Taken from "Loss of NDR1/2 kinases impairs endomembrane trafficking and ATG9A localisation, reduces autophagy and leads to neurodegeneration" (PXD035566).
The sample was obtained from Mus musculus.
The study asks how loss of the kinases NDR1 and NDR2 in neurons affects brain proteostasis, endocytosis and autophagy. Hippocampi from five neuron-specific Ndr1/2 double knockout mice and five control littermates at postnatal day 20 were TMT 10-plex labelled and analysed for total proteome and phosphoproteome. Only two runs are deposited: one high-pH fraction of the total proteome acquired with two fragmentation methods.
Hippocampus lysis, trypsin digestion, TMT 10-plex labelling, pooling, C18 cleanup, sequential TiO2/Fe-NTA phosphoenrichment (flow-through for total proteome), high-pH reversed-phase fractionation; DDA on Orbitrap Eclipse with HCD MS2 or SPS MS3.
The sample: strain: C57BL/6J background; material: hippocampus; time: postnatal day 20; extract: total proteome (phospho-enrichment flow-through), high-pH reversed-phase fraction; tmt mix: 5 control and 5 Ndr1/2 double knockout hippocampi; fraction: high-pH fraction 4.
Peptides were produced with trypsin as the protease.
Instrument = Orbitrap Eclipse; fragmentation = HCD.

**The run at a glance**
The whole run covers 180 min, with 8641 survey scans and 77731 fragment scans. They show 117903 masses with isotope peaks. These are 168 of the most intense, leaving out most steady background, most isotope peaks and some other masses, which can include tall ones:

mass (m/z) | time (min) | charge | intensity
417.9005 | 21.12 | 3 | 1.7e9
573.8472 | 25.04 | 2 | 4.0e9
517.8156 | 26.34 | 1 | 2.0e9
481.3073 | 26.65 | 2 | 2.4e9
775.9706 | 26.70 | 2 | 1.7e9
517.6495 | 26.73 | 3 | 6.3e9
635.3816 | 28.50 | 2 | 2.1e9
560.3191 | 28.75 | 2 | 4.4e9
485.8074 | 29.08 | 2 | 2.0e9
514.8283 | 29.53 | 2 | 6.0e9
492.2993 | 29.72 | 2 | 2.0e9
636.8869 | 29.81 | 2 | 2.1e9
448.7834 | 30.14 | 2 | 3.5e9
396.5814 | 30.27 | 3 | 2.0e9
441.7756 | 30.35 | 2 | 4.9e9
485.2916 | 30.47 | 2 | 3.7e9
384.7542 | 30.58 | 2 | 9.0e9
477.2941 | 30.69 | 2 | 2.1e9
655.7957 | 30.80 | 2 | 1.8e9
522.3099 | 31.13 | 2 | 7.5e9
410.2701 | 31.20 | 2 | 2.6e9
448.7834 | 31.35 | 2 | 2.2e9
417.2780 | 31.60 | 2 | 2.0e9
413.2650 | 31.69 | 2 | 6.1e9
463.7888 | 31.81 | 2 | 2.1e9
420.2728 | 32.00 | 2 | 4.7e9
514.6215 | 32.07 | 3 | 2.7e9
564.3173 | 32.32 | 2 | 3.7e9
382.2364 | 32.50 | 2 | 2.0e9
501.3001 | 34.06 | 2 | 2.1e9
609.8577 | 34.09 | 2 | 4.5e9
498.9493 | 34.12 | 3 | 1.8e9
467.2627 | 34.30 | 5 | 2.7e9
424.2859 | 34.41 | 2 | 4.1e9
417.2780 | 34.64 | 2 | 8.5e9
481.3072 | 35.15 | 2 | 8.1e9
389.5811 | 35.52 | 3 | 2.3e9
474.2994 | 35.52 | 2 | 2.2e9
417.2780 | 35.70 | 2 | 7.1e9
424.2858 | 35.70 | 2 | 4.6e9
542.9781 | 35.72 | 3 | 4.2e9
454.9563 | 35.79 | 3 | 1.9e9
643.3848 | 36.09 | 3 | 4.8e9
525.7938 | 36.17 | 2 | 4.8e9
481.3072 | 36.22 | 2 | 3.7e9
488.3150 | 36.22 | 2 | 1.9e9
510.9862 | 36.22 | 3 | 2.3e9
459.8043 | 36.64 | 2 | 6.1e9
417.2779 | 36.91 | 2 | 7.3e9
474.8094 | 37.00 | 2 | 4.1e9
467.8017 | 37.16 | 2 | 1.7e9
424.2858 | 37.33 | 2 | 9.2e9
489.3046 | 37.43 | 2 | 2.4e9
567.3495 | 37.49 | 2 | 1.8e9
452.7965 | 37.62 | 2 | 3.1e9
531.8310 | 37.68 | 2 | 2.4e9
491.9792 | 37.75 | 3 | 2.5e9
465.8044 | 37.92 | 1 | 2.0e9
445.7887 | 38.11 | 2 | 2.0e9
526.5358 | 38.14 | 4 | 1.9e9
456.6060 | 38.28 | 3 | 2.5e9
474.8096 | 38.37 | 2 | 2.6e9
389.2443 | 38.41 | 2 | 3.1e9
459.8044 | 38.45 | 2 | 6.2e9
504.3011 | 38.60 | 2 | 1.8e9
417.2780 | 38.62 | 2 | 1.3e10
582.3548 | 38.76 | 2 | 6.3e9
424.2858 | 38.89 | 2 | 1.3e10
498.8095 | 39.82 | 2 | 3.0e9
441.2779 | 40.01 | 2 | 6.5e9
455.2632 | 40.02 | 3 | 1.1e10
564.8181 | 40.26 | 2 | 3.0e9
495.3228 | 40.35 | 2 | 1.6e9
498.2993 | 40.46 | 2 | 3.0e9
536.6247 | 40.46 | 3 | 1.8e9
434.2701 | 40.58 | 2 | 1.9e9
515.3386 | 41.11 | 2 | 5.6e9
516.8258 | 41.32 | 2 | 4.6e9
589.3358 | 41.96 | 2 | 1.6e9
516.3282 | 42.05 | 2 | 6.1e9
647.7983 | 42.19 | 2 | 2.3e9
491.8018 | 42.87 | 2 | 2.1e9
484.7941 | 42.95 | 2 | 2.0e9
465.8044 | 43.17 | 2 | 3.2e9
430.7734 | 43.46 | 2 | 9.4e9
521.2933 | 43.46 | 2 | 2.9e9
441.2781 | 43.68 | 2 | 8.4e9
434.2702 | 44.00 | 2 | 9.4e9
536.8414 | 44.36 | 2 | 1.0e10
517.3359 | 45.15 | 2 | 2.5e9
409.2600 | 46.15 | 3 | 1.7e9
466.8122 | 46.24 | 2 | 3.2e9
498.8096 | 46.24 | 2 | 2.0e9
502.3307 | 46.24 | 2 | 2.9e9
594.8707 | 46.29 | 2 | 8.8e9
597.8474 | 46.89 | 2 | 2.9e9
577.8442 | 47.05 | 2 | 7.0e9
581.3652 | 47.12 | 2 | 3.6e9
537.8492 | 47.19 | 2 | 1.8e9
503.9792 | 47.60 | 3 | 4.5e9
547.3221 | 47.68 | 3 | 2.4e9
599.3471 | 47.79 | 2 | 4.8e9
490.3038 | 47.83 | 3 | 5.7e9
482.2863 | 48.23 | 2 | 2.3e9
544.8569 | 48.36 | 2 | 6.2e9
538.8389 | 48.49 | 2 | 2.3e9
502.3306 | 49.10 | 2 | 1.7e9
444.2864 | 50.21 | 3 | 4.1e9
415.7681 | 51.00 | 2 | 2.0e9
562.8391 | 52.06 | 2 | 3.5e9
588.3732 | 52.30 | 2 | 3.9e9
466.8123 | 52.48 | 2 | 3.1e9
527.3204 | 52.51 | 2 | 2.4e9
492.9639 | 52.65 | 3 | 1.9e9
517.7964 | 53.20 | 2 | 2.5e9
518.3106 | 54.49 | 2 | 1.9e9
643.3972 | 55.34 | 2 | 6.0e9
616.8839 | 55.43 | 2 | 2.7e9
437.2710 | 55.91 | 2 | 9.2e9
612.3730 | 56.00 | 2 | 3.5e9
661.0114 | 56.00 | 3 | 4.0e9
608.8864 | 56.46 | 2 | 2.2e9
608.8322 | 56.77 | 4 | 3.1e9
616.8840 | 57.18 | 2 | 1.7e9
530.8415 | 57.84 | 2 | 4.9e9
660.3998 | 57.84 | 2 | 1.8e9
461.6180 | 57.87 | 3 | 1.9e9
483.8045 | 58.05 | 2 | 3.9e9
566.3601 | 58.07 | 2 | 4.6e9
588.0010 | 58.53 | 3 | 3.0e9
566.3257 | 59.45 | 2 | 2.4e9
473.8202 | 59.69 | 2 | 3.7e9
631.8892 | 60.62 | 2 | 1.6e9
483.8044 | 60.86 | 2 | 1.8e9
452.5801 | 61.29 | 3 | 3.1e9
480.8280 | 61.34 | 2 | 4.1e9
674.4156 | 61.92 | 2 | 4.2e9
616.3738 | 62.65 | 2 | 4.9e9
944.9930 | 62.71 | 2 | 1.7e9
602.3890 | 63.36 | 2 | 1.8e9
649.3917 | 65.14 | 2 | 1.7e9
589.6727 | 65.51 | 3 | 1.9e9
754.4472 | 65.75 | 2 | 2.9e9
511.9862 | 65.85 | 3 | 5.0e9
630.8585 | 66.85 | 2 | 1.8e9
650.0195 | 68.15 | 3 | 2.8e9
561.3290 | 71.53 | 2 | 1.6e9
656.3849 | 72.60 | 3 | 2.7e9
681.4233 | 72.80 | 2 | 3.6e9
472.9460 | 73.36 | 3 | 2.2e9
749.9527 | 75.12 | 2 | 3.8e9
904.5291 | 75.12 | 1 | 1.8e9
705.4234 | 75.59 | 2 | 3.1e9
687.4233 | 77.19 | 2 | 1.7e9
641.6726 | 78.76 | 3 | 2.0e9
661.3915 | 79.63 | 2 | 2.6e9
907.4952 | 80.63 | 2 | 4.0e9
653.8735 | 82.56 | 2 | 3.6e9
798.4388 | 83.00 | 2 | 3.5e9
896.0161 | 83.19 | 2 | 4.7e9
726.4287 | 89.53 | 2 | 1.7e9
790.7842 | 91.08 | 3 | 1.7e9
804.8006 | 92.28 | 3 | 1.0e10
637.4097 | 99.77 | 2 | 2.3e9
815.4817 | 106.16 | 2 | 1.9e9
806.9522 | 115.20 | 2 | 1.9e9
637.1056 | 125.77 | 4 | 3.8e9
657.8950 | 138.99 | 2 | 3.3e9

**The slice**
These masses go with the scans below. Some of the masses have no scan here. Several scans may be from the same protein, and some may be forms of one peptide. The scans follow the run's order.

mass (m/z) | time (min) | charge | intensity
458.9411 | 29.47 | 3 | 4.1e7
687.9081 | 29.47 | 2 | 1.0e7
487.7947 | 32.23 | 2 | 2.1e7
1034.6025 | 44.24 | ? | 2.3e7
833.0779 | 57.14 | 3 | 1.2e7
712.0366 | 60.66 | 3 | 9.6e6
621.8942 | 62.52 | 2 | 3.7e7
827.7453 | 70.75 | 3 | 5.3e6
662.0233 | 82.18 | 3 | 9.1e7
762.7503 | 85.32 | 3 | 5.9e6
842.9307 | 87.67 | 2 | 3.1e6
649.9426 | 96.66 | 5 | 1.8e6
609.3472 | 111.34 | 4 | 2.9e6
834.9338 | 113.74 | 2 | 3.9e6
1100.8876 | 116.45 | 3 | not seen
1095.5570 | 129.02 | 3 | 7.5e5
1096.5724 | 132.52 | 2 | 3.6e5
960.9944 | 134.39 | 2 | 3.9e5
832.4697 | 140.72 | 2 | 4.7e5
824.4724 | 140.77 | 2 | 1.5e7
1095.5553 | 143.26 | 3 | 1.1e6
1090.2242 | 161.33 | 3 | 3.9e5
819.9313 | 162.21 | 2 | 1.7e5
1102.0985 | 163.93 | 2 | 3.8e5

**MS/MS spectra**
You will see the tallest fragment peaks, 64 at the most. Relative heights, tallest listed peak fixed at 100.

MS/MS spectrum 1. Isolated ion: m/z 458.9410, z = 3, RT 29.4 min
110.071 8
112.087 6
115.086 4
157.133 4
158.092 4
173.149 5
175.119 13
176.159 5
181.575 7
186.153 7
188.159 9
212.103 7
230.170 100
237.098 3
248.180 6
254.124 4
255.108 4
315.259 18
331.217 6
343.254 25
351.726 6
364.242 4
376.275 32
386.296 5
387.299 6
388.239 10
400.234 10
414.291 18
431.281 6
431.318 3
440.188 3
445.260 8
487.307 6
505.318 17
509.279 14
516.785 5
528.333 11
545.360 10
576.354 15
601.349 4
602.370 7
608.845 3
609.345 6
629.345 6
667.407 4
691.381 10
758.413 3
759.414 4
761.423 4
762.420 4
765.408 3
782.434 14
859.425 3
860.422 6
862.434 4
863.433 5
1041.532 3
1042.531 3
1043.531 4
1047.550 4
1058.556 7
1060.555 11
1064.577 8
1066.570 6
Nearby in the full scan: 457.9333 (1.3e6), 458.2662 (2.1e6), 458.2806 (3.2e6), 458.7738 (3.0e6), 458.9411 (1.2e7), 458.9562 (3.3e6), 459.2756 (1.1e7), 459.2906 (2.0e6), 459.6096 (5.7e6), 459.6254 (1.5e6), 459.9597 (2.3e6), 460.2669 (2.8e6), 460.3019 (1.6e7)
Peptide: [TMT6plex]-IANRDAEK[TMT6plex] [high]
Source protein: 26S proteasome non-ATPase regulatory subunit 7 (Psmd7, P26516)
Peaks accounted for: y1 376.275, y2 505.318, y3 576.354, y4 691.381, y7++ 516.785, b1 343.254, b2 414.291, b3 528.333, b5++ 400.234, y2-H2O 487.307, b4-NH3 667.407, b5-NH3 782.434, a1 315.259, a2 386.296, R-NH3 immonium 112.087, cleaved tag 230.170

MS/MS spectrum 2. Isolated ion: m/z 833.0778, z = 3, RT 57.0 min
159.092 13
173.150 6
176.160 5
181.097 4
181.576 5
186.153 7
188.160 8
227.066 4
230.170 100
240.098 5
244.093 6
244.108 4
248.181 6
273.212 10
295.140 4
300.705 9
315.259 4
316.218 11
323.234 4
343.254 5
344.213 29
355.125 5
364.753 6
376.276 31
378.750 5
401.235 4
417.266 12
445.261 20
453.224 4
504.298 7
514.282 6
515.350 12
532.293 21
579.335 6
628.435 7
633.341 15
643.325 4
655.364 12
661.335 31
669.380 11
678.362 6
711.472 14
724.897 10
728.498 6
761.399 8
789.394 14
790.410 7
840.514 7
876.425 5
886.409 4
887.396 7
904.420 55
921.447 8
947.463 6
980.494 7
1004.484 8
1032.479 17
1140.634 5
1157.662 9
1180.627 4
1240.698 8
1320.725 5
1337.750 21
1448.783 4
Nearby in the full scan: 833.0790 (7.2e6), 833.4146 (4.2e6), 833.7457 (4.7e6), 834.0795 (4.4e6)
Peptide: [TMT6plex]-NTSEQDQPM[Oxidation]GGWEM[Oxidation]IRK[TMT6plex] [high]
Source protein: Lamin-B1 (Lmnb1, P14733)
Peaks accounted for: y1 376.276, y3++ 323.234, b1 344.213, b2 445.261, b3 532.293, b4 661.335, b5 789.394, b6 904.420, b7 1032.479, y2-NH3 515.350, y3-NH3 628.435, y4-CH4SO 728.498, y8-CH4SO 1157.662, b3-H2O 514.282, b4-H2O 643.325, b6-H2O 886.409, b6-NH3 887.396, a1 316.218, a2 417.266, a3 504.298, a4 633.341, a5 761.399, a6 876.425, a7 1004.484, internal-QD 244.093, internal-GW 244.108, W immonium 159.092, cleaved tag 230.170

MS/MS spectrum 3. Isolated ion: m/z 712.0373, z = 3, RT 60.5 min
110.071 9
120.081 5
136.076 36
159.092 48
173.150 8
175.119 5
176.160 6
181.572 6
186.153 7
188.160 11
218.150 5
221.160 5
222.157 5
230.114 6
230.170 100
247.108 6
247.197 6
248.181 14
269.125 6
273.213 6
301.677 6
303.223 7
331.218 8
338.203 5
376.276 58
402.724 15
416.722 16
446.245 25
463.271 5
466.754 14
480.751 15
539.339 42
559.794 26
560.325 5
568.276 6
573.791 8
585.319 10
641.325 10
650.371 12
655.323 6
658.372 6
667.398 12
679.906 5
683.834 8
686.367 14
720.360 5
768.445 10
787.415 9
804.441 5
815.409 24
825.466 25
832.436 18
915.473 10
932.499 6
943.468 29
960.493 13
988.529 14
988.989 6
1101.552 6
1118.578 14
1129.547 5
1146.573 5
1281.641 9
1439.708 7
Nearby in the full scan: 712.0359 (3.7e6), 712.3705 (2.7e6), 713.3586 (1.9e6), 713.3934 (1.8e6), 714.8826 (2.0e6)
Peptide: [TMT6plex]-TDRTEQWYGTQYK[TMT6plex] [high]
Source protein: Insulin-degrading enzyme (Ide, Q9JHR7)
Peaks accounted for: y1 376.276, y2 539.339, y3 667.398, y4 768.445, y5 825.466, y6 988.529, b1 331.218, b2 446.245, b3++ 301.677, b5 832.436, b5++ 416.722, b6 960.493, b6++ 480.751, b7 1146.573, b7++ 573.791, b8++ 655.323, b9++ 683.834, y3-NH3 650.371, b3-NH3 585.319, b4-NH3 686.367, b5-NH3 815.409, b6-NH3 943.468, b7-NH3 1129.547, a1 303.223, a5 804.441, a6 932.499, a7 1118.578, internal-TQ 230.114, Y immonium 136.076, W immonium 159.092, cleaved tag 230.170

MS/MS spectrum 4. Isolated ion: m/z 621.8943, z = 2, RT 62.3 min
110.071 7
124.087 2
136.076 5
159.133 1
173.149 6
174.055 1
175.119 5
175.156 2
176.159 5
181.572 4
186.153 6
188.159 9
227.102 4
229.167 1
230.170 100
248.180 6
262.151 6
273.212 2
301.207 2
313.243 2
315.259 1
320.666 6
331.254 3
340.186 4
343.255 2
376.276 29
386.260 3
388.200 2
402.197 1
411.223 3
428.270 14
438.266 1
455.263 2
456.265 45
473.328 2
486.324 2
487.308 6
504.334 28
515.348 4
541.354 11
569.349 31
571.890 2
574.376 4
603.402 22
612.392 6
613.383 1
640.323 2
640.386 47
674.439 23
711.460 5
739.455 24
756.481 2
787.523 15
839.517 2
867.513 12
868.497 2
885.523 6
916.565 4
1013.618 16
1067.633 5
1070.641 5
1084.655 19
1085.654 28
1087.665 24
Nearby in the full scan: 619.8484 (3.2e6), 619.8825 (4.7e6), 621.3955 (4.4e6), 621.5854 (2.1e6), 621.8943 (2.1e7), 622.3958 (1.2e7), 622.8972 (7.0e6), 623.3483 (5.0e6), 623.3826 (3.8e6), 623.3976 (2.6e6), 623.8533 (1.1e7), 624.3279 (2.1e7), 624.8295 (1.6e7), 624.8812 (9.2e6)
Peptide: [TMT6plex]-PELAVQK[TMT6plex] [high]
Source protein: 26S proteasome non-ATPase regulatory subunit 7 (Psmd7, P26516)
Peaks accounted for: y1 376.276, y2 504.334, y3 603.402, y4 674.439, y5 787.523, y6 916.565, b2 456.265, b3 569.349, b4 640.386, b5 739.455, b6 867.513, y2-H2O 486.324, y2-NH3 487.308, a2 428.270, a3 541.354, a4 612.392, a5 711.460, a6 839.517, precursor-NH3++ 613.383, cleaved tag 230.170

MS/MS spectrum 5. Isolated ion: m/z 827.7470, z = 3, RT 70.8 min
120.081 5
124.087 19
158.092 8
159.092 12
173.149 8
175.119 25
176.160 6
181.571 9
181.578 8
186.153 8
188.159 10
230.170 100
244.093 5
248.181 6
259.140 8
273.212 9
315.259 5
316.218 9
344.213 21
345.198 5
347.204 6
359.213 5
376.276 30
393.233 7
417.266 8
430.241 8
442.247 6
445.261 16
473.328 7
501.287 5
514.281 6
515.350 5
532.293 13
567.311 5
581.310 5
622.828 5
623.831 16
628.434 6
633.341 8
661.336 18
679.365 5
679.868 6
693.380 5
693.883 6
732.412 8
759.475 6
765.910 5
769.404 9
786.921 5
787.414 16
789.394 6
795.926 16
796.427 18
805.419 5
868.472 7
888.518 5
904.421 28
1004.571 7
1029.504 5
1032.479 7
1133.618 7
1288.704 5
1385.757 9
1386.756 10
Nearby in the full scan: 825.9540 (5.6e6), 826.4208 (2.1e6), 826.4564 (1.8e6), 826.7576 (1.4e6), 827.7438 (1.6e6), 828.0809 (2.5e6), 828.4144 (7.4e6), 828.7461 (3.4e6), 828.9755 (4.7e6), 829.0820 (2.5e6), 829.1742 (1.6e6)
Relative to scan 2, the neutral mass is about 15.99 Da lighter. The peaks in common include that scan's b1, b2, b3, b4, b5, b6, b7 and y1.
Peptide: [TMT6plex]-NTSEQDQPM[Oxidation]GGWEMIRK[TMT6plex] [medium] / [TMT6plex]-NTSEQDQPMGGWEM[Oxidation]IRK[TMT6plex] [very low]
Source protein: Lamin-B1 (Lmnb1, P14733)
Fragments explained for the first candidate: y1 376.276, b1 344.213, b2 445.261, b3 532.293, b4 661.336, b5 789.394, b6 904.421, b7 1032.479, y2-NH3 515.350, y3-NH3 628.434, y4-NH3 759.475, y5-NH3 888.518, y9-CH4SO 1288.704, y10-CH4SO 1385.757, b3-H2O 514.281, a1 316.218, a2 417.266, a4 633.341, W immonium 159.092, cleaved tag 230.170, y10-CH4SO isotope 1386.756

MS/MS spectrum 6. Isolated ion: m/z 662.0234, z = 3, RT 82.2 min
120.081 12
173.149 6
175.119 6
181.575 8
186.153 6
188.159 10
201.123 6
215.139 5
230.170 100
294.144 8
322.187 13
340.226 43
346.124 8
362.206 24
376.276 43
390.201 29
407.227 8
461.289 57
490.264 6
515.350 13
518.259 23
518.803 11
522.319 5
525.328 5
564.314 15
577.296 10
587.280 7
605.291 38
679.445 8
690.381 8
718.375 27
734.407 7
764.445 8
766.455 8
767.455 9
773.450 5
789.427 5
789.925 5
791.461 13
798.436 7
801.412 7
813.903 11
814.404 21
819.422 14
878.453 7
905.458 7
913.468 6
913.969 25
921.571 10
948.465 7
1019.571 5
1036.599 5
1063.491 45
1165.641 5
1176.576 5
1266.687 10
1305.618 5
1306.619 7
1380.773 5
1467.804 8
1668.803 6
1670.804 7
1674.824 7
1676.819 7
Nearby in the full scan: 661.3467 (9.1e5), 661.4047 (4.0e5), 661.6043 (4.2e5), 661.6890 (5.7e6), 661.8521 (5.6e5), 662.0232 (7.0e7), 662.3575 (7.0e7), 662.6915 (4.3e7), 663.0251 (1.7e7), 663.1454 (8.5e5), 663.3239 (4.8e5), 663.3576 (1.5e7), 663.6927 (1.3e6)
Peptide: [TMT6plex]-C[Carbamidomethyl]QSLTEDLEFRK[TMT6plex] [high]
Source protein: Lamin-B1 (Lmnb1, P14733)
Peaks accounted for: y1 376.276, y3 679.445, y3++ 340.226, y5 921.571, y5++ 461.289, y6 1036.599, y6++ 518.803, y7 1165.641, y8 1266.687, b1 390.201, b2 518.259, b3 605.291, b4 718.375, b5 819.422, b6 948.465, b7 1063.491, b8 1176.576, b9 1305.618, y2-NH3 515.350, y4-NH3 791.461, y6-NH3 1019.571, y11-NH3++ 789.427, b3-H2O 587.280, b5-H2O 801.412, a1 362.206, a2 490.264, a3 577.296, a4 690.381, internal-SL 201.123, internal-LT 215.139, internal-TED 346.124, F immonium 120.081, cleaved tag 230.170, y11-NH3++ isotope 789.925, b9 isotope 1306.619

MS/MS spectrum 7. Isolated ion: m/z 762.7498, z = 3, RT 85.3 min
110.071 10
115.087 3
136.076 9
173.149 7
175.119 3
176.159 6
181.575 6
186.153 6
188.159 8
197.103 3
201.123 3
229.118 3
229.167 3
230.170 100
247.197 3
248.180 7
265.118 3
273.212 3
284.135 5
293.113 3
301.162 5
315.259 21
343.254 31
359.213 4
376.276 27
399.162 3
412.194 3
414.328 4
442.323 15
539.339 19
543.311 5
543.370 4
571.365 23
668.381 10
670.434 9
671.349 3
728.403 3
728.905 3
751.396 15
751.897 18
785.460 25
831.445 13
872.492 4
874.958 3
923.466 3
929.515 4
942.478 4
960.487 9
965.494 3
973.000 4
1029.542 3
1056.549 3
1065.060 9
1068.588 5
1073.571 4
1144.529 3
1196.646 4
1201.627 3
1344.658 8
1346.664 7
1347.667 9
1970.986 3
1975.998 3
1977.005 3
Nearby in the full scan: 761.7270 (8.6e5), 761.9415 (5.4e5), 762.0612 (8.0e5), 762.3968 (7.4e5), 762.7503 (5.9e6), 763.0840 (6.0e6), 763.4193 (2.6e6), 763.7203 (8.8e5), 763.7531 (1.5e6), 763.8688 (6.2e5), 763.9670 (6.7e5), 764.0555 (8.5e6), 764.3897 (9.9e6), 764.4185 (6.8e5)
Peptide: [TMT6plex]-LVEVDSGRQIEYEYK[TMT6plex] [high]
Source protein: Lamin-B1 (Lmnb1, P14733)
Peaks accounted for: y1 376.276, y2 539.339, y3 668.381, y4 831.445, y5 960.487, y6 1073.571, y7 1201.627, y10++ 751.396, b1 343.254, b2 442.323, b3 571.365, b4 670.434, b5 785.460, b6 872.492, b7 929.515, b8++ 543.311, b11++ 728.403, y5-H2O 942.478, y6-NH3 1056.549, b8-NH3 1068.588, b9-NH3 1196.646, a1 315.259, a2 414.328, a3 543.370, internal-VE-CO 201.123, internal-VE 229.118, internal-EY-CO 265.118, internal-EY 293.113, internal-SGR 301.162, Y immonium 136.076, cleaved tag 230.170, b11++ isotope 728.905, y10++ isotope 751.897

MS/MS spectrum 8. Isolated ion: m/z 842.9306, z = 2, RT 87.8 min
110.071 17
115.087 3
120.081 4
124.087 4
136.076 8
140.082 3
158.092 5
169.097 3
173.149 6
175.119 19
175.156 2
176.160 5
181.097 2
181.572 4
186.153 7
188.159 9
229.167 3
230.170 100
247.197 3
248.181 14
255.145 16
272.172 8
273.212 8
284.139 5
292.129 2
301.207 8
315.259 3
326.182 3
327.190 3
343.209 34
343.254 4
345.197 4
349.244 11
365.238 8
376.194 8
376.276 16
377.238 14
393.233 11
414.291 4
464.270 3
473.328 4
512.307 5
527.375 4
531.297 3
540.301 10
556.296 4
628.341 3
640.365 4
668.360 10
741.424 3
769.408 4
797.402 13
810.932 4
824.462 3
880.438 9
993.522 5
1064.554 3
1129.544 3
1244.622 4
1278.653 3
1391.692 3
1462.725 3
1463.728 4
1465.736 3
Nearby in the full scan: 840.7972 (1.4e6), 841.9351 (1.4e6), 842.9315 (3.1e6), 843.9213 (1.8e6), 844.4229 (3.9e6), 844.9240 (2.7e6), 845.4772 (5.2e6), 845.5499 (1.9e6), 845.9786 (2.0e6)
Peptide: [TMT6plex]-FYQEM[Oxidation]LAVDAPR [high]
Source protein: Insulin-degrading enzyme (Ide, Q9JHR7)
Peaks accounted for: y1 175.119, y2 272.172, y3 343.209, y6 628.341, y7 741.424, b1 377.238, b2 540.301, b3 668.360, b4 797.402, y1-NH3 158.092, y2-NH3 255.145, y3-NH3 326.182, y8-CH4SO 824.462, y11-CH4SO 1244.622, b5-CH4SO 880.438, b6-CH4SO 993.522, b7-CH4SO 1064.554, b9-CH4SO 1278.653, a1 349.244, a2 512.307, a3 640.365, a4 769.408, precursor-CH4SO++ 810.932, F immonium 120.081, Y immonium 136.076, cleaved tag 230.170

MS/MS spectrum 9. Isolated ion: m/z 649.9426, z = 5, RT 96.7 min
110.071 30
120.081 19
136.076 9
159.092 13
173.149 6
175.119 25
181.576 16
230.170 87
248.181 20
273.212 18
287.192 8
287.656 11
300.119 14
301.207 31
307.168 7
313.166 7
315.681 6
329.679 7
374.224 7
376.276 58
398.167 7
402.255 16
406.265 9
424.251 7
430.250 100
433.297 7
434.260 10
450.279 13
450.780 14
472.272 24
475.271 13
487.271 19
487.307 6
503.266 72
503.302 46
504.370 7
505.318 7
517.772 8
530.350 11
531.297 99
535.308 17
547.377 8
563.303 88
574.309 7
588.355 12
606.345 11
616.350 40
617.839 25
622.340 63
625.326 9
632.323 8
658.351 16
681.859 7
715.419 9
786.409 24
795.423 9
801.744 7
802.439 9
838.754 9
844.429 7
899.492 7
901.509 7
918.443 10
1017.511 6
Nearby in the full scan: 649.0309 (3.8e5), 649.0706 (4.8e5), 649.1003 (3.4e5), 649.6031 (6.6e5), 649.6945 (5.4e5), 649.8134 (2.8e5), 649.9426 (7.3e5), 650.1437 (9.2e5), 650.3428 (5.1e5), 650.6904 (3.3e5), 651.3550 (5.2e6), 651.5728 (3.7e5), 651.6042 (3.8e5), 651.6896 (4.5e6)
Peptide: [TMT6plex]-SGEIVQEYDRHLGAVNTIVFVDENRR [fairly high]
Source protein: Pre-mRNA-processing factor 17 (Cdc40, Q9DC48)
Peaks accounted for: y1 175.119, y4 574.309, y4++ 287.656, y8++ 517.772, y11++ 681.859, y14++ 795.423, y20+++ 801.744, y21+++ 844.429, b2 374.224, b3 503.266, b4 616.350, b5 715.419, y7-NH3 918.443, y8-NH3 1017.511, a3 475.271, a4 588.355, H immonium 110.071, F immonium 120.081, Y immonium 136.076, cleaved tag 230.170

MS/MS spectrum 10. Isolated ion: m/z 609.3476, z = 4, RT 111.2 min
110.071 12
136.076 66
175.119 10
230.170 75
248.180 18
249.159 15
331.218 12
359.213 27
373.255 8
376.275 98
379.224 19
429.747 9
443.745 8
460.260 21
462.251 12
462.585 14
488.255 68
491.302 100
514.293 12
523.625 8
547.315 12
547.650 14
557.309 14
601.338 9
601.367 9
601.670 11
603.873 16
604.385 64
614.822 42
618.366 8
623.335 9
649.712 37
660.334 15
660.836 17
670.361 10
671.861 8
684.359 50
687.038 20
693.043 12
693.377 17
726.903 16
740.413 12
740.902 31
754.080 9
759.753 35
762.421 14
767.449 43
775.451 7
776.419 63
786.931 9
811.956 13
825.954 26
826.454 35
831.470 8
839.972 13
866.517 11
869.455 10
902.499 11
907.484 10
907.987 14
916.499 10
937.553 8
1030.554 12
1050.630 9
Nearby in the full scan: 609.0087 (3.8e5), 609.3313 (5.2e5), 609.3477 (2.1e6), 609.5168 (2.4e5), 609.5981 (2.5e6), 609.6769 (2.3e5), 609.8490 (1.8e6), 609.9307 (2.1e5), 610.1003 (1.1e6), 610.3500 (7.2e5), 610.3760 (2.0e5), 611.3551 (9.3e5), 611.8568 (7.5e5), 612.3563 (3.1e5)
Peptide: [TMT6plex]-EELRELNDRLAVYIDK[TMT6plex] [high]
Source protein: Lamin-B1 (Lmnb1, P14733)
Peaks accounted for: y1 376.275, y2 491.302, y3 604.385, y4 767.449, y5 866.517, y6 937.553, y7 1050.630, y8++ 603.873, y14+++ 649.712, b1 359.213, b2 488.255, b3 601.338, b4++ 379.224, b5++ 443.745, b7++ 557.309, b8++ 614.822, b9+++ 462.251, b11+++ 523.625, b15+++ 687.038, b4-NH3 740.413, b5-NH3 869.455, b9-NH3++ 684.359, b10-NH3++ 740.902, b11-NH3++ 776.419, b12-NH3++ 825.954, b13-NH3++ 907.484, a1 331.218, a2 460.260, Y immonium 136.076, cleaved tag 230.170, b9+++ isotope 462.585, b12-NH3++ isotope 826.454, b13-NH3++ isotope 907.987

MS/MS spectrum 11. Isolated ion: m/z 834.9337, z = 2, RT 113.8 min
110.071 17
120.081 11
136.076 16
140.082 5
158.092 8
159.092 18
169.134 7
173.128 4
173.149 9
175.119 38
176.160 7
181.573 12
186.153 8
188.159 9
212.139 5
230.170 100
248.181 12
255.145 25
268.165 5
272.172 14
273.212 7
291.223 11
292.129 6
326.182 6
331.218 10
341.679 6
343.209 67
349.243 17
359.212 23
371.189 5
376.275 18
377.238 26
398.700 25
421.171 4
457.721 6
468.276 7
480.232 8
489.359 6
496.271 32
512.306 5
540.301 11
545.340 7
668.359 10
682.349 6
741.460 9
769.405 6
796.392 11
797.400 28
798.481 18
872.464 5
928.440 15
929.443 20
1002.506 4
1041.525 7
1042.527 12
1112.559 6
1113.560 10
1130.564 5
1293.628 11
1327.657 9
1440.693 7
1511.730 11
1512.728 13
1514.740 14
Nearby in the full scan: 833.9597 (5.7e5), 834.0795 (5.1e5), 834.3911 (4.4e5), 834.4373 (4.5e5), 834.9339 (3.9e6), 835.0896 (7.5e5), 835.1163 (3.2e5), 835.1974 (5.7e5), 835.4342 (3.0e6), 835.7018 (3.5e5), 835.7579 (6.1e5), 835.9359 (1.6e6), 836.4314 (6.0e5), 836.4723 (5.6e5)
Compared with scan 8, this peptide measures about 15.99 Da lighter. Recurring here: scan 8's b1, b2, b3, b4, y1, y2 and y3.
Peptide: [TMT6plex]-FYQEMLAVDAPR [high]
Source protein: Insulin-degrading enzyme (Ide, Q9JHR7)
Peaks accounted for: y1 175.119, y2 272.172, y3 343.209, y8 872.464, b1 377.238, b2 540.301, b3 668.359, b4 797.400, b5 928.440, b6 1041.525, b7 1112.559, y1-NH3 158.092, y2-NH3 255.145, y3-NH3 326.182, a1 349.243, a2 512.306, a4 769.405, internal-YQE 421.171, F immonium 120.081, Y immonium 136.076, cleaved tag 230.170

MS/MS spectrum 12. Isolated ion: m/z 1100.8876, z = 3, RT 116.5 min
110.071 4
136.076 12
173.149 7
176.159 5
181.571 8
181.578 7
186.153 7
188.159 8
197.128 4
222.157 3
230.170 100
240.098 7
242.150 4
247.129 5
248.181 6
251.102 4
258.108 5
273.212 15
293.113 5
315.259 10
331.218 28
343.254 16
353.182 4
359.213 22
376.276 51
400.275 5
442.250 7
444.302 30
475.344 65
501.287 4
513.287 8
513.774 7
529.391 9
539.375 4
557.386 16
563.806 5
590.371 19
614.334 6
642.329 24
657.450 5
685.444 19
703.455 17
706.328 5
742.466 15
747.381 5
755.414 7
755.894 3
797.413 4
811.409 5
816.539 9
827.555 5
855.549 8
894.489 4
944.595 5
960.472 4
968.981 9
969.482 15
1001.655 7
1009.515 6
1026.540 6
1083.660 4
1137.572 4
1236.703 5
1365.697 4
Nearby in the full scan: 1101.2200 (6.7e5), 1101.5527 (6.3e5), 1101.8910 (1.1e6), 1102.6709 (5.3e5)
Peptide: [TMT6plex]-EM[Oxidation]AEIRDQM[Oxidation]QQQLSDYEQLLDVK[TMT6plex] [fairly high]
Source protein: Lamin-B1 (Lmnb1, P14733)
Peaks accounted for: y1 376.276, y2 475.344, y3 590.371, y4 703.455, y5 816.539, y6 944.595, y8 1236.703, b1 359.213, b4 706.328, y4-H2O 685.444, b2-CH4SO 442.250, b3-CH4SO 513.287, b4-CH4SO 642.329, b5-CH4SO 755.414, b7-CH4SO 1026.540, a1 331.218, Y immonium 136.076, cleaved tag 230.170

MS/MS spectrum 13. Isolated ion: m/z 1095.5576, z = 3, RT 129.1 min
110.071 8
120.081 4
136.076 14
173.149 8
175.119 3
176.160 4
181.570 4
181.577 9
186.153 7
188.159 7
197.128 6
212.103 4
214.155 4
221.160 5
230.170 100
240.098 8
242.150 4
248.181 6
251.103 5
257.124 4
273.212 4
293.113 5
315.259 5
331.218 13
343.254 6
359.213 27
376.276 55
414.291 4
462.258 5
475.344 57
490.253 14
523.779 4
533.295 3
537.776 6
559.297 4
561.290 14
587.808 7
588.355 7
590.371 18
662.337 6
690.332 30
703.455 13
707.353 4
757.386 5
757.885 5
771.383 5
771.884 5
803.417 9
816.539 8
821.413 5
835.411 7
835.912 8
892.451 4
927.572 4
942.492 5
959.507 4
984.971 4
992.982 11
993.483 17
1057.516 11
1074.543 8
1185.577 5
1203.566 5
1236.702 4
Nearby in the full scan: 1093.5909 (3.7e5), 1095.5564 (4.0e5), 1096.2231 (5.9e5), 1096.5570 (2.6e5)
Against scan 12, this peptide measures about 15.99 Da lighter. Shared peaks include that scan's b1, y1, y2, y3, y4, y5 and y8. Shifted by that mass: scan 12's b4 to 690.332.
Peptide: [TMT6plex]-EMAEIRDQM[Oxidation]QQQLSDYEQLLDVK[TMT6plex] [high]
Source protein: Lamin-B1 (Lmnb1, P14733)
Peaks accounted for: y1 376.276, y2 475.344, y3 590.371, y4 703.455, y5 816.539, y8 1236.702, b1 359.213, b2 490.253, b3 561.290, b4 690.332, b5 803.417, b7 1074.543, b7++ 537.776, y6-NH3 927.572, b6-NH3 942.492, b7-NH3 1057.516, b8-NH3 1185.577, a1 331.218, a2 462.258, a3 533.295, a4 662.337, internal-QL-CO 214.155, internal-QL 242.150, internal-QQ 257.124, internal-YE 293.113, Y immonium 136.076, cleaved tag 230.170

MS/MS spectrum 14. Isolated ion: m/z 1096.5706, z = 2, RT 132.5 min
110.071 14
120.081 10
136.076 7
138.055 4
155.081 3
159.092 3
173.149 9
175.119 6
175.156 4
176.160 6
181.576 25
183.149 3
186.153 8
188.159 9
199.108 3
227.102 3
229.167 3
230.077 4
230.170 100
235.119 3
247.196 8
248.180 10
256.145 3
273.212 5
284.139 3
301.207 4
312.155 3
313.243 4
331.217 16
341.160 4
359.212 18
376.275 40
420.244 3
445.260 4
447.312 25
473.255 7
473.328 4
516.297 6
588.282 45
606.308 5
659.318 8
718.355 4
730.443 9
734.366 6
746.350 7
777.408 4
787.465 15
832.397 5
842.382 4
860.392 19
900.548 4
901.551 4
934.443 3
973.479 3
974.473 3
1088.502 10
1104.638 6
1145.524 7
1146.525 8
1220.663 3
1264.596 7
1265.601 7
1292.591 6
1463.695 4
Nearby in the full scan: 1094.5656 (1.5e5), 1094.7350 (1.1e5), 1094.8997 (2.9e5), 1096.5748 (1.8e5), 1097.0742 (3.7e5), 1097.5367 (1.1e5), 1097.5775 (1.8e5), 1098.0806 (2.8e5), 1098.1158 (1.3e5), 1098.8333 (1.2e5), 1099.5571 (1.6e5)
Peptide: [TMT6plex]-ENDASNIDGFLGPWAK[TMT6plex] [high]
Source protein: Pre-mRNA-processing factor 17 (Cdc40, Q9DC48)
Peaks accounted for: y1 376.275, y2 447.312, y4 730.443, y5 787.465, y6 900.548, y8 1104.638, b1 359.212, b2 473.255, b3 588.282, b4 659.318, b5 746.350, b6 860.392, b7 973.479, b8 1088.502, b9 1145.524, b10 1292.591, b6-H2O 842.382, a1 331.217, a2 445.260, a5 718.355, a6 832.397, a10 1264.596, internal-GP 155.081, internal-ND 230.077, internal-PW-CO 256.145, internal-PW 284.139, internal-GPW 341.160, F immonium 120.081, W immonium 159.092, cleaved tag 230.170, y6 isotope 901.551, b7 isotope 974.473, b9 isotope 1146.525, a10 isotope 1265.601

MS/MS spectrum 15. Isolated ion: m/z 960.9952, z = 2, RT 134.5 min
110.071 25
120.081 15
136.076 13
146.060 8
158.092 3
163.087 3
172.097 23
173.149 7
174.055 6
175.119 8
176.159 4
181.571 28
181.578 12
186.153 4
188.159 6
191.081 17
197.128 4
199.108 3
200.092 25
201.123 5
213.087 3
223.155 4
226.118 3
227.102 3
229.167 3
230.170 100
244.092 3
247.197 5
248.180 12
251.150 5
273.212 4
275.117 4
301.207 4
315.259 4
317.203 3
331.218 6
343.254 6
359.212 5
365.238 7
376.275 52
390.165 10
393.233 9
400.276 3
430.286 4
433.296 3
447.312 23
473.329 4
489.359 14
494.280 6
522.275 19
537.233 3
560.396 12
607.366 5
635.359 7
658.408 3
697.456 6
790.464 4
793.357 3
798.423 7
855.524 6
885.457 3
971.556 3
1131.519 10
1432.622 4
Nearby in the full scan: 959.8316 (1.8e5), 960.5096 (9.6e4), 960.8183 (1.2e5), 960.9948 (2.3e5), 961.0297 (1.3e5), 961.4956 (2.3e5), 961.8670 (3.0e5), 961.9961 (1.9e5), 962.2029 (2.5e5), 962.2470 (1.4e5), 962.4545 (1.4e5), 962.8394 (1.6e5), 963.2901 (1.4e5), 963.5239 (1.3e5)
Peptide: [TMT6plex]-YELYSMDWDLK[TMT6plex] [high]
Source protein: Vacuolar protein sorting-associated protein 16 homolog (Vps16, Q920Q4)
Peaks accounted for: y1 376.275, y2 489.359, y4 790.464, b1 393.233, b2 522.275, b3 635.359, b4 798.423, b5 885.457, b7 1131.519, b9 1432.622, a1 365.238, a2 494.280, a3 607.366, Y immonium 136.076, cleaved tag 230.170

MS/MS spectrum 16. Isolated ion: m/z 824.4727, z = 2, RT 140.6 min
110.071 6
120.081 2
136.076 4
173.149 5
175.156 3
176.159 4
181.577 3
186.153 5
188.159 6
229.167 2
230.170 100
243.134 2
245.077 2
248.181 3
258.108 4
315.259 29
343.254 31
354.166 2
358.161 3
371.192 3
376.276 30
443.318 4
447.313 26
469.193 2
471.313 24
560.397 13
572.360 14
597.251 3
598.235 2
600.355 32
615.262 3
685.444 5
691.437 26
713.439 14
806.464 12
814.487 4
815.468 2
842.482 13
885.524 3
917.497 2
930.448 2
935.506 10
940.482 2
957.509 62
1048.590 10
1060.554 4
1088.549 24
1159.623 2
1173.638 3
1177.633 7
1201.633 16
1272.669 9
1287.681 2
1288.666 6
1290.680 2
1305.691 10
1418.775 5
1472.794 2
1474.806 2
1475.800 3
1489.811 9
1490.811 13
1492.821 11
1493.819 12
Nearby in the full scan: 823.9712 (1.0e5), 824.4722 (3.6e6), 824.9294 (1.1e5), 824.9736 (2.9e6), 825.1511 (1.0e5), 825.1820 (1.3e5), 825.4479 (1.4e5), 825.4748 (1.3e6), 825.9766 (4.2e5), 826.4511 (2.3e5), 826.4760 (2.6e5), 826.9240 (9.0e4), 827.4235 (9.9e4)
Peptide: [TMT6plex]-IQELEDMLAK[TMT6plex] [high]
Source protein: Lamin-B1 (Lmnb1, P14733)
Peaks accounted for: y1 376.276, y2 447.313, y3 560.397, y4 691.437, y5 806.464, y6 935.506, y7 1048.590, y8 1177.633, y9 1305.691, b1 343.254, b2 471.313, b3 600.355, b4 713.439, b5 842.482, b6 957.509, b7 1088.549, b8 1201.633, b9 1272.669, y6-H2O 917.497, y8-H2O 1159.623, y9-H2O 1287.681, y9-NH3 1288.666, b6-NH3 940.482, a1 315.259, a2 443.318, a3 572.360, a4 685.444, a5 814.487, a7 1060.554, a8 1173.638, precursor-H2O++ 815.468, internal-EL 243.134, internal-ED 245.077, internal-QE 258.108, internal-LED 358.161, internal-QEL 371.192, cleaved tag 230.170

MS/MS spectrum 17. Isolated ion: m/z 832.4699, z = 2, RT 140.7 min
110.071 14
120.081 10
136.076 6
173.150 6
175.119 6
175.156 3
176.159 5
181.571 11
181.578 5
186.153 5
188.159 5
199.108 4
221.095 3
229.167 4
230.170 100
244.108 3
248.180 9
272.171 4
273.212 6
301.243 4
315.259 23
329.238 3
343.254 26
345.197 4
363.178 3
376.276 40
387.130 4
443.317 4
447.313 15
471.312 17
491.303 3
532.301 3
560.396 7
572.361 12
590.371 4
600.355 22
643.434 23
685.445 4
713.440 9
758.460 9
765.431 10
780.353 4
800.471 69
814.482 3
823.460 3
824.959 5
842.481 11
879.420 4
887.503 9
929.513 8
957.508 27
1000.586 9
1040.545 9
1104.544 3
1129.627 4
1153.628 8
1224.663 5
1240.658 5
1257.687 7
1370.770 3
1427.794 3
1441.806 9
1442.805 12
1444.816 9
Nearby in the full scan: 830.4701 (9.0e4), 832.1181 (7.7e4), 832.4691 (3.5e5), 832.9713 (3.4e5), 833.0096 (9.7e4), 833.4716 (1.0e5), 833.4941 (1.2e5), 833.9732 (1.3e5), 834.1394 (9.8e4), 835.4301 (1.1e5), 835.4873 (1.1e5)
Compared with scan 16, this peptide measures about 15.99 Da heavier. Shared peaks include that scan's b2, b3, b4, b5, b6, y1, y2 and y3. Shifted by that mass: that scan's b7 to 1104.544.
Peptide: [TMT6plex]-IQELEDM[Oxidation]LAK[TMT6plex] [high]
Source protein: Lamin-B1 (Lmnb1, P14733)
Peaks accounted for: y1 376.276, y2 447.313, y3 560.396, b1 343.254, b2 471.312, b3 600.355, b4 713.440, b5 842.481, b6 957.508, b7 1104.544, y4-CH4SO 643.434, y5-CH4SO 758.460, y6-CH4SO 887.503, y7-CH4SO 1000.586, y8-CH4SO 1129.627, y9-CH4SO 1257.687, b7-CH4SO 1040.545, b8-CH4SO 1153.628, b9-CH4SO 1224.663, a1 315.259, a2 443.317, a3 572.361, a4 685.445, a5 814.482, a6 929.513, precursor-CH4SO++ 800.471, precursor-H2O++ 823.460, cleaved tag 230.170

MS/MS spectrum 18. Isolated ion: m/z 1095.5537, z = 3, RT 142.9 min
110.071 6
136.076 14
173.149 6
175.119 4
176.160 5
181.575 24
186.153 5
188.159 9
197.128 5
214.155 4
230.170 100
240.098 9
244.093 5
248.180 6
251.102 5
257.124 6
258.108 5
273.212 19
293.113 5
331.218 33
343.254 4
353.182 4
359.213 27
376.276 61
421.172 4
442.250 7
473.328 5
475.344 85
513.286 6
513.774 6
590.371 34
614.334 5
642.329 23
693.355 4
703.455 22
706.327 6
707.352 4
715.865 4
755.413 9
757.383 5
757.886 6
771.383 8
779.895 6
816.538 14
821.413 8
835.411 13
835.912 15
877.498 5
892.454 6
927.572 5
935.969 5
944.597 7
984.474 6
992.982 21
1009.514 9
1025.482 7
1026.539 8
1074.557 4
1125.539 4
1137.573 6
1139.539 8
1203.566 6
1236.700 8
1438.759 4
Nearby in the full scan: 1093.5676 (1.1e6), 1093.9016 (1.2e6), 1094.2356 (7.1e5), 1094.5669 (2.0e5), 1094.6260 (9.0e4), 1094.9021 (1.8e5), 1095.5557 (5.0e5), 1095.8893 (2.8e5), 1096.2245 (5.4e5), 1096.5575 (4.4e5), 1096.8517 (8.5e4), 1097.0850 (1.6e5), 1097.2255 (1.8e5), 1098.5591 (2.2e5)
Same precursor as scan 13, but 14 min later. A modification may sit on another residue here, which would move the fragments between the two sites. Recurring here: that scan's b1, y1, y2, y3, y4, y5 and y8.
Peptide: [TMT6plex]-EM[Oxidation]AEIRDQMQQQLSDYEQLLDVK[TMT6plex] [medium] / [TMT6plex]-EMAEIRDQM[Oxidation]QQQLSDYEQLLDVK[TMT6plex] [very low]
Source protein: Lamin-B1 (Lmnb1, P14733)
Fragments explained for the first candidate: y1 376.276, y2 475.344, y3 590.371, y4 703.455, y5 816.538, y6 944.597, y8 1236.700, y10 1438.759, b1 359.213, b4 706.327, y6-NH3 927.572, b2-CH4SO 442.250, b3-CH4SO 513.286, b4-CH4SO 642.329, b5-CH4SO 755.413, b7-CH4SO 1026.539, a1 331.218, internal-EQ-H2O 240.098, internal-DQ 244.093, internal-QQ 257.124, internal-EQ 258.108, internal-YE 293.113, internal-YEQ 421.172, Y immonium 136.076, cleaved tag 230.170

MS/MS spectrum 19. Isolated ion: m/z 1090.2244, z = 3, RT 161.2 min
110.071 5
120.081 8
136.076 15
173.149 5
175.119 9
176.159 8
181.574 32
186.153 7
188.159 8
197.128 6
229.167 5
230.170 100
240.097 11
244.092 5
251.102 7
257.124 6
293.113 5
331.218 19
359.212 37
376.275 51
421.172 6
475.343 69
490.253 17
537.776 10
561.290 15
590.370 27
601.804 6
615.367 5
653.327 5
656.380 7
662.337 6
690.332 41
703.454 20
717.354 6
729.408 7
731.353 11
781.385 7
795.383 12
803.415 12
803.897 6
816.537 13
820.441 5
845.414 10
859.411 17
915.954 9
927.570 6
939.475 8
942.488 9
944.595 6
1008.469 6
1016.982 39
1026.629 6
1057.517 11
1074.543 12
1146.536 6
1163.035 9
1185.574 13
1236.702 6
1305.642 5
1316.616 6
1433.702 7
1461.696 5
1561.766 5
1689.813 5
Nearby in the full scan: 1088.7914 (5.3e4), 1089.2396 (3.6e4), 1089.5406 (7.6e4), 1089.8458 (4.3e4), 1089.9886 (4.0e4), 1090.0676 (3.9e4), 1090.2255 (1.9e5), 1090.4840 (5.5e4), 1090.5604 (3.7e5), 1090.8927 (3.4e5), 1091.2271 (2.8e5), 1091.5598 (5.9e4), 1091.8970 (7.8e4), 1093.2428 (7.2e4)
Compared with scan 13, this peptide measures about 16.00 Da lighter. Shared peaks include scan 13's b7, b7++, y1, y2, y3, y4, y5 and y8.
Peptide: [TMT6plex]-EMAEIRDQMQQQLSDYEQLLDVK[TMT6plex] [high]
Source protein: Lamin-B1 (Lmnb1, P14733)
Peaks accounted for: y1 376.275, y2 475.343, y3 590.370, y4 703.454, y5 816.537, y6 944.595, y8 1236.702, b1 359.212, b2 490.253, b3 561.290, b4 690.332, b5 803.415, b7 1074.543, b7++ 537.776, b8++ 601.804, b10 1461.696, b10++ 731.353, b11++ 795.383, b12++ 859.411, b13++ 915.954, b15++ 1016.982, b17++ 1163.035, y6-NH3 927.570, b6-NH3 942.488, b7-NH3 1057.517, b8-NH3 1185.574, b9-NH3 1316.616, b15-NH3++ 1008.469, a1 331.218, a4 662.337, a10 1433.702, internal-DQ 244.092, internal-QQ 257.124, internal-YE 293.113, internal-YEQ 421.172, Y immonium 136.076, cleaved tag 230.170

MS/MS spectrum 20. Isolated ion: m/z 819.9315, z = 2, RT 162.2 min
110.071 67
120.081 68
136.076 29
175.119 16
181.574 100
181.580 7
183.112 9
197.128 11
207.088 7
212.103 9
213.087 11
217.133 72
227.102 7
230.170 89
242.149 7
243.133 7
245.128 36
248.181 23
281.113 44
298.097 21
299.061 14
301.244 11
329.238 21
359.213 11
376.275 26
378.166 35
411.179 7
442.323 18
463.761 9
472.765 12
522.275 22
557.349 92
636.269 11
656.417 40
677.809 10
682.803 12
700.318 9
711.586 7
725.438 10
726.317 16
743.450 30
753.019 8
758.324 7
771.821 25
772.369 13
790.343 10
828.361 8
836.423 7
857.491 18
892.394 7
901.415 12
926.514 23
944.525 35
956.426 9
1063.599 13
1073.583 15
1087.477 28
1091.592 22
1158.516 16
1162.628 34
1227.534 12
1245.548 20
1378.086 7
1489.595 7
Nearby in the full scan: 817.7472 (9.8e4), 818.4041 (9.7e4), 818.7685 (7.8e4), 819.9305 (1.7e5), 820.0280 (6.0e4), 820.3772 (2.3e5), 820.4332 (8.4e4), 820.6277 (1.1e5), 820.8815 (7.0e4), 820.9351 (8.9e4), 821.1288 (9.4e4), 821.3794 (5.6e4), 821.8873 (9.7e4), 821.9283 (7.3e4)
Peptide: [TMT6plex]-VLDVSNSFAVPFD [high]
Source protein: 26S proteasome non-ATPase regulatory subunit 7 (Psmd7, P26516)
Peaks accounted for: y2 281.113, y3 378.166, b1 329.238, b2 442.323, b3 557.349, b4 656.417, b5 743.450, b6 857.491, b7 944.525, b8 1091.592, b9 1162.628, b5-H2O 725.438, b7-H2O 926.514, b8-H2O 1073.583, a1 301.244, a8 1063.599, F immonium 120.081, cleaved tag 230.170

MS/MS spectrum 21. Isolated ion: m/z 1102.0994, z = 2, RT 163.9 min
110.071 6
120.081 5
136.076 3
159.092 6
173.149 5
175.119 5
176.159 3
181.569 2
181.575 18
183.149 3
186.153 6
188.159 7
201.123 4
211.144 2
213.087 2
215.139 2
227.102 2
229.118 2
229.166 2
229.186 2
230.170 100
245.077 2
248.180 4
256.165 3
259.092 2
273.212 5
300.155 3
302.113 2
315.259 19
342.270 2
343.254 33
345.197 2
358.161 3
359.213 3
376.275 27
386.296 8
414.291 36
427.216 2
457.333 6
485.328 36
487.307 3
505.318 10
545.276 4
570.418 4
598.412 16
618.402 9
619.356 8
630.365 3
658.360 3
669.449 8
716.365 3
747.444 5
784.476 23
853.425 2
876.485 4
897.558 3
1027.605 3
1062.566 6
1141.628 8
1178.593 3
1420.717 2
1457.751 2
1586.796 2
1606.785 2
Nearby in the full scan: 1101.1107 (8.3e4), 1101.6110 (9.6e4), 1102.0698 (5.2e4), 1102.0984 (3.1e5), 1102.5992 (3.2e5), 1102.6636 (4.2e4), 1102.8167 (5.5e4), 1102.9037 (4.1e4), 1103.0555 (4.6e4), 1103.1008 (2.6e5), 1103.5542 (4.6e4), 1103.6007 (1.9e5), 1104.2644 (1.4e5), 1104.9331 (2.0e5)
Peptide: [TMT6plex]-LAALADLEDWEELEK[TMT6plex] [high]
Source protein: Vacuolar protein sorting-associated protein 16 homolog (Vps16, Q920Q4)
Peaks accounted for: y1 376.275, y2 505.318, y3 618.402, y4 747.444, y5 876.485, y6 1062.566, b1 343.254, b2 414.291, b3 485.328, b4 598.412, b5 669.449, b6 784.476, b7 897.558, b9 1141.628, y2-H2O 487.307, a1 315.259, a2 386.296, a3 457.333, a4 570.418, internal-DL-CO 201.123, internal-DL 229.118, internal-ED 245.077, internal-AAL 256.165, internal-EE 259.092, internal-LAD 300.155, internal-DW 302.113, internal-DLE 358.161, W immonium 159.092, cleaved tag 230.170

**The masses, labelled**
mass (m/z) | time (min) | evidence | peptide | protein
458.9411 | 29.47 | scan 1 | [TMT6plex]-IANRDAEK[TMT6plex] | Psmd7
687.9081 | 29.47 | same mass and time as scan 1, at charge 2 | [TMT6plex]-IANRDAEK[TMT6plex] | Psmd7
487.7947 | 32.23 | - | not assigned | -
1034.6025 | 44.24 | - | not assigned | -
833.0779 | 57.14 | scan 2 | [TMT6plex]-NTSEQDQPM[Oxidation]GGWEM[Oxidation]IRK[TMT6plex] | Lmnb1
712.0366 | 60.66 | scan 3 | [TMT6plex]-TDRTEQWYGTQYK[TMT6plex] | Ide
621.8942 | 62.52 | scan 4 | [TMT6plex]-PELAVQK[TMT6plex] | Psmd7
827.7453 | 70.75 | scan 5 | [TMT6plex]-NTSEQDQPM[Oxidation]GGWEMIRK[TMT6plex] (site uncertain) | Lmnb1
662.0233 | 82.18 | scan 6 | [TMT6plex]-C[Carbamidomethyl]QSLTEDLEFRK[TMT6plex] | Lmnb1
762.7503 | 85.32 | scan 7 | [TMT6plex]-LVEVDSGRQIEYEYK[TMT6plex] | Lmnb1
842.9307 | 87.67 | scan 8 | [TMT6plex]-FYQEM[Oxidation]LAVDAPR | Ide
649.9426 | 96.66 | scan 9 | [TMT6plex]-SGEIVQEYDRHLGAVNTIVFVDENRR | Cdc40
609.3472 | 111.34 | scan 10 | [TMT6plex]-EELRELNDRLAVYIDK[TMT6plex] | Lmnb1
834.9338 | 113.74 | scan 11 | [TMT6plex]-FYQEMLAVDAPR | Ide
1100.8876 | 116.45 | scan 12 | [TMT6plex]-EM[Oxidation]AEIRDQM[Oxidation]QQQLSDYEQLLDVK[TMT6plex] | Lmnb1
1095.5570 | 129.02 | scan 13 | [TMT6plex]-EMAEIRDQM[Oxidation]QQQLSDYEQLLDVK[TMT6plex] | Lmnb1
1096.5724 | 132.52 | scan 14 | [TMT6plex]-ENDASNIDGFLGPWAK[TMT6plex] | Cdc40
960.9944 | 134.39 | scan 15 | [TMT6plex]-YELYSMDWDLK[TMT6plex] | Vps16
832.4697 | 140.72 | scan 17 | [TMT6plex]-IQELEDM[Oxidation]LAK[TMT6plex] | Lmnb1
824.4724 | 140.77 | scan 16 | [TMT6plex]-IQELEDMLAK[TMT6plex] | Lmnb1
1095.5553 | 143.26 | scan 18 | [TMT6plex]-EM[Oxidation]AEIRDQMQQQLSDYEQLLDVK[TMT6plex] (site uncertain) | Lmnb1
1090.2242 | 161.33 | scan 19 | [TMT6plex]-EMAEIRDQMQQQLSDYEQLLDVK[TMT6plex] | Lmnb1
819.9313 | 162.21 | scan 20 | [TMT6plex]-VLDVSNSFAVPFD | Psmd7
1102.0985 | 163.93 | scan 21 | [TMT6plex]-LAALADLEDWEELEK[TMT6plex] | Vps16

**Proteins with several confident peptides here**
- Scans 1, 4 and 20: 3 peptides of 26S proteasome non-ATPase regulatory subunit 7 (Psmd7, P26516). These scans cover residues 2-8, 47-59 and 280-287 of its 321 residues.
- Scans 2, 5, 6, 7, 10, 12, 13, 16, 17, 18 and 19: 6 peptides of Lamin-B1 (Lmnb1, P14733). These scans cover residues 35-50, 199-210, 228-242, 322-331, 346-368 and 459-475 of its 588 residues.
- Scans 3, 8 and 11: 2 peptides of Insulin-degrading enzyme (Ide, Q9JHR7). These scans cover residues 489-501 and 939-950 of its 1019 residues.
- Scans 9 and 14: 2 peptides of Pre-mRNA-processing factor 17 (Cdc40, Q9DC48). These scans cover residues 183-198 and 407-432 of its 579 residues.
- Scans 15 and 21: 2 peptides of Vacuolar protein sorting-associated protein 16 homolog (Vps16, Q920Q4). These scans cover residues 20-30 and 731-745 of its 839 residues.